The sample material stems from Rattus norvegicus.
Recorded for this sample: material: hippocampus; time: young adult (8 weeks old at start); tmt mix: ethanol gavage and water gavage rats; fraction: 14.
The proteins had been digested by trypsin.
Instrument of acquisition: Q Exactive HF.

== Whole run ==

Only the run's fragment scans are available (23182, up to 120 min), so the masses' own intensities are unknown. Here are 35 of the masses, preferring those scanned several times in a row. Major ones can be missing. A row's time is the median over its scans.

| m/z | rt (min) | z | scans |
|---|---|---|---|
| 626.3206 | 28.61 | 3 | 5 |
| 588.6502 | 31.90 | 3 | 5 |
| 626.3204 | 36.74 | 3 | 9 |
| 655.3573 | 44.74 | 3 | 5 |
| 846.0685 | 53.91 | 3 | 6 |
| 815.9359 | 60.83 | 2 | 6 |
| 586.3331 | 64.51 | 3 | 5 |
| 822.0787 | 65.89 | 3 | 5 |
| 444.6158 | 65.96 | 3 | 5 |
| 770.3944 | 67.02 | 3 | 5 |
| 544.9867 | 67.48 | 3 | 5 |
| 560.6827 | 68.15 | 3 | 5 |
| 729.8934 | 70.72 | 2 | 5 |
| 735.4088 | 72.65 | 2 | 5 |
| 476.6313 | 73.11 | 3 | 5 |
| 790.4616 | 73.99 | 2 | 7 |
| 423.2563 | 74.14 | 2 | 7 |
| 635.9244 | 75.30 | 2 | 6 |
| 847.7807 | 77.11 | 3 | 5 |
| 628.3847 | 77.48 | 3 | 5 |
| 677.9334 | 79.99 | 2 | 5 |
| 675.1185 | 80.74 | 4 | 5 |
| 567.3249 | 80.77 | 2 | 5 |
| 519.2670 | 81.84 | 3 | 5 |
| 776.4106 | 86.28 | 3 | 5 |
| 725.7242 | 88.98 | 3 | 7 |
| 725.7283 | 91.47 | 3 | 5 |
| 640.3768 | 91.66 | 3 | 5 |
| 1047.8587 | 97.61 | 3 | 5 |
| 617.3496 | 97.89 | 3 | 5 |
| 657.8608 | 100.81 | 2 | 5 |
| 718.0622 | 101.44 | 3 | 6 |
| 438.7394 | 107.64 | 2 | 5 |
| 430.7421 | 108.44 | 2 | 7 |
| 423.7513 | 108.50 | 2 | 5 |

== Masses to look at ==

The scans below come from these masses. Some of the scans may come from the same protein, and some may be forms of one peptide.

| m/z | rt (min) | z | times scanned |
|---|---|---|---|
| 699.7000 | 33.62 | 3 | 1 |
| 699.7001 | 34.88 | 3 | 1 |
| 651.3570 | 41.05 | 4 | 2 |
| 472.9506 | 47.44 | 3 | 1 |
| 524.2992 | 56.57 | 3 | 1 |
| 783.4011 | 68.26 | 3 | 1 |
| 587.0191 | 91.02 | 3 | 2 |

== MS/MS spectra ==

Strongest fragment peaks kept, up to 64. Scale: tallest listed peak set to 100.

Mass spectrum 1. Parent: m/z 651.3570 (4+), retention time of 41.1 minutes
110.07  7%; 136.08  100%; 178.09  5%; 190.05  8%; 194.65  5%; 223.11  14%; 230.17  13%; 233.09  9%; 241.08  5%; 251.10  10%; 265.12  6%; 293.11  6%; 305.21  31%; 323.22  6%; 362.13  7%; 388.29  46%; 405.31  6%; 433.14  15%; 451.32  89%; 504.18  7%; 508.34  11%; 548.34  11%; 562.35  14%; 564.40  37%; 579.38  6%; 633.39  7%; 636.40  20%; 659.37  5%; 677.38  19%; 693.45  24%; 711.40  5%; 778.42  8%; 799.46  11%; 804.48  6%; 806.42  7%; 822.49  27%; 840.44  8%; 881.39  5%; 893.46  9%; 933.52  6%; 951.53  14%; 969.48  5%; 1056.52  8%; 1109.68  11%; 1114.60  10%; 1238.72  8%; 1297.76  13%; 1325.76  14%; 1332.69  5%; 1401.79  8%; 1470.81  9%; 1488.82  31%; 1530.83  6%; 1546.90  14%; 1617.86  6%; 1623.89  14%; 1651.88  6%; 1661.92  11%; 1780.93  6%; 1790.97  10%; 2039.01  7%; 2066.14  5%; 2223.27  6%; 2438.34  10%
Assigned peaks: y1 +K(tmtpro) at 451.32, y2 +I at 564.40, y3 +E at 693.45, y4 +E at 822.49, y5 +E at 951.53, y6 +Y at 1114.60, y7 +K(tmtpro) at 1546.90, y8 +D at 1661.92, y9 +E at 1790.97, y10 +K(tmtpro) at 2223.27, b2 +YS at 251.10, b6 at 1056.52, b7 +K(tmtpro) at 1488.82, b8 +Y at 1651.88, b9 +E at 1780.93, b11 +EE at 2039.01, y4-H2O at 804.48, y5-H2O at 933.52, b2-H2O at 233.09, b3-H2O at 362.13, b7-H2O at 1470.81, a2 at 223.11, a8 at 1623.89, internal-YE-CO at 265.12, internal-YE at 293.11, internal-DK(tmtpro) at 548.34, internal-EK(tmtpro) at 562.35, internal-K(tmtpro)ED-H2O at 659.37, internal-K(tmtpro)ED at 677.38, internal-DK(tmtpro)Y at 711.40, internal-SEK(tmtpro)E at 778.42, internal-EK(tmtpro)ED at 806.42, internal-EDK(tmtpro)Y at 840.44, internal-K(tmtpro)EDK(tmtpro) at 1109.68, imm Y at 136.08, whole tag at 305.21
Match: YSEK(tmtpro)EDK(tmtpro)YEEEIK(tmtpro)
Certainty: 0.99
Not ruled out: none

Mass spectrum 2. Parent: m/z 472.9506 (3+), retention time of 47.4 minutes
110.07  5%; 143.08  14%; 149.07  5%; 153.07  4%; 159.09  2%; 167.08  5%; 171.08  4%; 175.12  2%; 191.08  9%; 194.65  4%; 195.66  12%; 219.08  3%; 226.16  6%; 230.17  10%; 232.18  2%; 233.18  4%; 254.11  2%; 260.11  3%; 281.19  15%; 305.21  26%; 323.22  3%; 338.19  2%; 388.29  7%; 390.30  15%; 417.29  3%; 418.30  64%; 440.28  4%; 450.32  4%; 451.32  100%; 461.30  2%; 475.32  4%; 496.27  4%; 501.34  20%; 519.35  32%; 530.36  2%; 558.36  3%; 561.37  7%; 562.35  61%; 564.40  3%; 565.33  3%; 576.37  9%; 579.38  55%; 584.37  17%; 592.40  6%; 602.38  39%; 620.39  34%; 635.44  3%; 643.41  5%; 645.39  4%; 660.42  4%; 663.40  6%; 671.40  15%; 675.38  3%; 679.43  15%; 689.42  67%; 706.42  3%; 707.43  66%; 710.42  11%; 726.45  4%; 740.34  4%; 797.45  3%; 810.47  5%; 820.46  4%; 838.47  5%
Assigned peaks: y1 +K(tmtpro) at 451.32, y1++ at 226.16, y2 +Q at 579.38, y3 +M at 710.42, y4 +S at 797.45, b1 +(tmtpro)-I at 418.30, b2 +T at 519.35, b3 +T at 620.39, b4 +S at 707.43, b5 +M at 838.47, y2-H2O at 561.37, y2-NH3 at 562.35, b2-H2O at 501.34, b3-H2O at 602.38, b4-H2O at 689.42, b5-H2O at 820.46, a1 at 390.30, a3 at 592.40, a4 at 679.43, a5 at 810.47, internal-SM-CO at 191.08, internal-SM at 219.08, internal-MQ at 260.11, whole tag at 305.21
Match: (tmtpro)-ITTSMQK(tmtpro)
Certainty: 0.99
Not ruled out: none

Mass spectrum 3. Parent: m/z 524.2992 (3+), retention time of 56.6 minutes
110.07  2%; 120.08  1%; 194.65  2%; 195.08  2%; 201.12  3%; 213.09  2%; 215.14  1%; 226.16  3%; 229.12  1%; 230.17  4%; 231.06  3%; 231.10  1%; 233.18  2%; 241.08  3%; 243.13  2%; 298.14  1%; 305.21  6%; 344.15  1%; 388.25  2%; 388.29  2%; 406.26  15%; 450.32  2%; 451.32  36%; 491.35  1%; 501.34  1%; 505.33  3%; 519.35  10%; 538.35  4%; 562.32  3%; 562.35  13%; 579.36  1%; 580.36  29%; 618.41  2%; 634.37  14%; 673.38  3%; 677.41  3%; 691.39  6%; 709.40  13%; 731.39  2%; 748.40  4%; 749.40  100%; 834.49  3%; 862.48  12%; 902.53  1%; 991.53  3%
Assigned peaks: y1 +K(tmtpro) at 451.32, y1++ at 226.16, y2 +E at 580.36, y3 +E at 709.40, b1 +(tmtpro)-T at 406.26, b2 +I at 519.35, b3 +D at 634.37, b4 +D at 749.40, b5 +L at 862.48, b6 +E at 991.53, y2-H2O at 562.35, y3-H2O at 691.39, b2-H2O at 501.34, b4-H2O at 731.39, a2 at 491.35, a5 at 834.49, internal-ID-CO at 201.12, internal-LE-CO at 215.14, internal-ID at 229.12, internal-DD at 231.06, internal-LE at 243.13, internal-IDD at 344.15, whole tag at 305.21
Match: (tmtpro)-TIDDLEEK(tmtpro)
Certainty: 0.99
Not ruled out: none

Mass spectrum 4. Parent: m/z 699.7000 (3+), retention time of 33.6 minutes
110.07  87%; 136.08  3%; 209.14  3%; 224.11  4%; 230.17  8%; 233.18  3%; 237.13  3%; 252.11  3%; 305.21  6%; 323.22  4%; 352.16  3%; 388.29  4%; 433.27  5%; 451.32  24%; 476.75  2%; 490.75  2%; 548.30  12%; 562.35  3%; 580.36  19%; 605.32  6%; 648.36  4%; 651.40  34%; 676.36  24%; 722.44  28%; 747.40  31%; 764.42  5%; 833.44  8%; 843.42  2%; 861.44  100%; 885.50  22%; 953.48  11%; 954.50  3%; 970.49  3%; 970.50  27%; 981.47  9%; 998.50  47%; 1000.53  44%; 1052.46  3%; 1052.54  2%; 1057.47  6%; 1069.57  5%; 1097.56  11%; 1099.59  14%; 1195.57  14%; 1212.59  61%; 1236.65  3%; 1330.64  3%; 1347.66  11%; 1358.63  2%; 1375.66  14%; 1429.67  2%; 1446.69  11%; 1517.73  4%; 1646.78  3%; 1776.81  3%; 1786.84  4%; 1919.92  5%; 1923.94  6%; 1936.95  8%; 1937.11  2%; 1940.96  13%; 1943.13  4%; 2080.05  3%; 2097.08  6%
Assigned peaks: y1 +K(tmtpro) at 451.32, y2 +E at 580.36, y3 +A at 651.40, y4 +A at 722.44, y5 +Y at 885.50, y6 +D at 1000.53, y7 +V at 1099.59, y8 +H at 1236.65, b1 +(tmtpro)-Q at 433.27, b2 +N(deam) at 548.30, b3 +G at 605.32, b4 +A at 676.36, b5 +A at 747.40, b6 +N at 861.44, b7 +H at 998.50, b8 +V at 1097.56, b9 +D at 1212.59, b10 +Y at 1375.66, b11 +A at 1446.69, b12 +A at 1517.73, b13 +E at 1646.78, y2-H2O at 562.35, b6-H2O at 843.42, b7-NH3 at 981.47, b7-H2O++ at 490.75, b9-NH3 at 1195.57, b10-NH3 at 1358.63, b11-NH3 at 1429.67, a4 at 648.36, a6 at 833.44, a7 at 970.50, a8 at 1069.57, a10 at 1347.66, p at 2097.08, internal-HV-CO at 209.14, internal-NH-CO at 224.11, internal-HV at 237.13, internal-NH at 252.11, internal-HVD at 352.16, imm H at 110.07, imm Y at 136.08, whole tag at 305.21
Match: (tmtpro)-QN(deam)GAANHVDYAAEK(tmtpro)
Certainty: 0.99
Not ruled out: none

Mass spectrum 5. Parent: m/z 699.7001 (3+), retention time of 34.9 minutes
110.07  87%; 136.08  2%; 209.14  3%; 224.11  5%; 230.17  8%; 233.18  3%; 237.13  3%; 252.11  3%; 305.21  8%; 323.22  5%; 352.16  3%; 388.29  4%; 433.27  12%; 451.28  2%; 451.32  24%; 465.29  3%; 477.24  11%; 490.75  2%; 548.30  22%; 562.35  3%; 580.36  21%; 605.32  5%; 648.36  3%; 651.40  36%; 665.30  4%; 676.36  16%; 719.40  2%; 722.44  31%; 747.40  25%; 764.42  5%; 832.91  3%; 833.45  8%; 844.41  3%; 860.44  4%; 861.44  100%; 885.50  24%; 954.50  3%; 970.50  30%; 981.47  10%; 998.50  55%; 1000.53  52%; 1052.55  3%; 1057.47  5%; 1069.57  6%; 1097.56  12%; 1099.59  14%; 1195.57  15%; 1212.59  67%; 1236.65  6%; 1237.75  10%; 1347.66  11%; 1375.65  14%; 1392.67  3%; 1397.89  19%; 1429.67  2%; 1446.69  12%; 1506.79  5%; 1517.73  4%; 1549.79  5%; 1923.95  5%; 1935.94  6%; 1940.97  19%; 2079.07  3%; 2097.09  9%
Same precursor as scan 4. Shared peaks include scan 4's y1, y2, y3, y4, y5, y6, y7 and y8.
Assigned peaks: y1 +K(tmtpro) at 451.32, y2 +E at 580.36, y3 +A at 651.40, y4 +A at 722.44, y5 +Y at 885.50, y6 +D at 1000.53, y7 +V at 1099.59, y8 +H at 1236.65, y12 at 1549.79, y13++ +N(deam) at 832.91, b1 +(tmtpro)-Q at 433.27, b2 +N(deam) at 548.30, b3 +G at 605.32, b4 +A at 676.36, b5 +A at 747.40, b6 +N at 861.44, b7 +H at 998.50, b8 +V at 1097.56, b9 +D at 1212.59, b10 +Y at 1375.65, b11 +A at 1446.69, b12 +A at 1517.73, y2-H2O at 562.35, b6-NH3 at 844.41, b7-NH3 at 981.47, b7-H2O++ at 490.75, b9-NH3 at 1195.57, b11-NH3 at 1429.67, a4 at 648.36, a5 at 719.40, a6 at 833.45, a7 at 970.50, a8 at 1069.57, a10 at 1347.66, p at 2097.09, internal-HV-CO at 209.14, internal-NH-CO at 224.11, internal-HV at 237.13, internal-NH at 252.11, internal-HVD at 352.16, imm H at 110.07, imm Y at 136.08, whole tag at 305.21
Match: (tmtpro)-QN(deam)GAANHVDYAAEK(tmtpro)
Certainty: 0.99
Not ruled out: none

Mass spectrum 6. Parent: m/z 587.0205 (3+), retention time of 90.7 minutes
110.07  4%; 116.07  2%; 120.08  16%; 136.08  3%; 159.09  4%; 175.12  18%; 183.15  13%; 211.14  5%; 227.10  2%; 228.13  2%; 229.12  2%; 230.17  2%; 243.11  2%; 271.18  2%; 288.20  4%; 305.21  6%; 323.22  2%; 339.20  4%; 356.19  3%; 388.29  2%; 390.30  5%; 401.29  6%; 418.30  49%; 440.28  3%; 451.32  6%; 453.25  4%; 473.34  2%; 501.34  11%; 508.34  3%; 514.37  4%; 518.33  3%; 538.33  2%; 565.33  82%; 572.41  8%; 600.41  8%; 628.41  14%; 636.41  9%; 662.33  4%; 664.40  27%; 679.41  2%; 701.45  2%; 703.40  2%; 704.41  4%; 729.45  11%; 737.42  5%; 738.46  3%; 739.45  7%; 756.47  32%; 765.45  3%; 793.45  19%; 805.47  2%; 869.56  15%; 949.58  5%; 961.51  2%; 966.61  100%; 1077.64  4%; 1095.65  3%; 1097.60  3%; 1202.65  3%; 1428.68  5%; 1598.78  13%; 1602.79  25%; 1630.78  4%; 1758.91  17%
Assigned peaks: y1 +R at 175.12, y2 +I at 288.20, y3 +L at 401.29, y4 +I at 514.37, y5 +N at 628.41, y6 +Q at 756.47, y7 +L at 869.56, y8 +P at 966.61, y9 +E at 1095.65, b1 +(tmtpro)-L at 418.30, b2 +M(ox) at 565.33, b3 +V at 664.40, b4 +E at 793.45, y2-NH3 at 271.18, y6-NH3 at 739.45, y8-NH3 at 949.58, y9-H2O at 1077.64, b2-CH4SO at 501.34, b3-CH4SO at 600.41, b4-CH4SO at 729.45, a1 at 390.30, a3 at 636.41, a4 at 765.45, internal-PL-CO at 183.15, internal-PL at 211.14, internal-EP at 227.10, internal-NI at 228.13, internal-VE at 229.12, internal-QN at 243.11, internal-PLQ at 339.20, internal-LQN at 356.19, internal-PLQN at 453.25, internal-PLQNIL at 679.41, whole tag at 305.21
Match: (tmtpro)-LM(ox)VEPLQNILIR
Certainty: 0.99
Not ruled out: none

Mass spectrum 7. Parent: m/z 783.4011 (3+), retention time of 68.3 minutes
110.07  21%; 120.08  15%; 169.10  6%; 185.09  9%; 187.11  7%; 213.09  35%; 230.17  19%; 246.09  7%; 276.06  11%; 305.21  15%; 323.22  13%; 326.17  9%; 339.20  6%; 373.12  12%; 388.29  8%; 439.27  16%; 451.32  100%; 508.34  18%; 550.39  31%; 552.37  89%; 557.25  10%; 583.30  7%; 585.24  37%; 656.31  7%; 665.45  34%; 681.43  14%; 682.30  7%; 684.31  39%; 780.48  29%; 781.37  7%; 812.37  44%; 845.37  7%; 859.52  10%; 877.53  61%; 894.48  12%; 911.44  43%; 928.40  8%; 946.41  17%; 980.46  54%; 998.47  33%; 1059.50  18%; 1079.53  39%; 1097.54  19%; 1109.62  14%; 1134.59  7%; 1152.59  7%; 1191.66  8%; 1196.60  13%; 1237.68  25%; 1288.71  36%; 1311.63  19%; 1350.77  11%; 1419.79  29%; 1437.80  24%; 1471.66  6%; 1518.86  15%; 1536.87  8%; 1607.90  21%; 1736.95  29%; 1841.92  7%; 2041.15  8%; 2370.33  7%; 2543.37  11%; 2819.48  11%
Assigned peaks: y1 +K(tmtpro) at 451.32, y2 +T at 552.37, y3 +L at 665.45, y4 +D at 780.48, y5 +P at 877.53, y5++ at 439.27, y7 +DC(cam) at 1152.59, b5 at 585.24, b6 +V at 684.31, b7 +Q at 812.37, b8 +V at 911.44, b9 +S at 998.47, b10 +V at 1097.54, b11 +V at 1196.60, b12 +D at 1311.63, b12++ at 656.31, b13 +C(cam) at 1471.66, y5-H2O at 859.52, y7-H2O at 1134.59, b9-H2O at 980.46, b10-H2O at 1079.53, a5 at 557.25, internal-VS-H2O at 169.10, internal-PD-CO at 185.09, internal-VS at 187.11, internal-PD at 213.09, internal-DC(cam) at 276.06, internal-PDL at 326.17, internal-DC(cam)P at 373.12, imm H at 110.07, imm F at 120.08, whole tag at 305.21
Match: DNFAHVQVSVVDC(cam)PDLTK(tmtpro)
Certainty: 0.99
Not ruled out: none

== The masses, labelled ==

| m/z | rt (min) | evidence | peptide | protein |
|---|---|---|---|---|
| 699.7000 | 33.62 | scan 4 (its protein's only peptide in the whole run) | (tmtpro)-QN(deam)GAANHVDYAAEK(tmtpro) | Slc24a2 (rests on one peptide) |
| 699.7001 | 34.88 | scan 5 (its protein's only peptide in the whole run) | (tmtpro)-QN(deam)GAANHVDYAAEK(tmtpro) | Slc24a2 (rests on one peptide) |
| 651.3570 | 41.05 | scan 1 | YSEK(tmtpro)EDK(tmtpro)YEEEIK(tmtpro) | Tpm4 |
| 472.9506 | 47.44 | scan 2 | (tmtpro)-ITTSMQK(tmtpro) | Cul2 |
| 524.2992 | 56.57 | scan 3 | (tmtpro)-TIDDLEEK(tmtpro) | Tpm4 |
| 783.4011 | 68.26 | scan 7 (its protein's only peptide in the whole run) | DNFAHVQVSVVDC(cam)PDLTK(tmtpro) | Ester hydrolase C11orf54 homolog (Q5U2Q3) (rests on one peptide) |
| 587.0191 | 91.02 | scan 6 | (tmtpro)-LM(ox)VEPLQNILIR | Cul2 |

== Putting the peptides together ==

- Scans 1 and 3: 2 peptides of Tropomyosin alpha-4 chain (Tpm4, P09495). These scans cover residues 178-190 and 216-223 of its 248 residues.
- Scans 2 and 6: 2 peptides of Cullin 2 (Cul2, D4A0H4). These scans cover residues 150-161 and 653-659 of its 745 residues.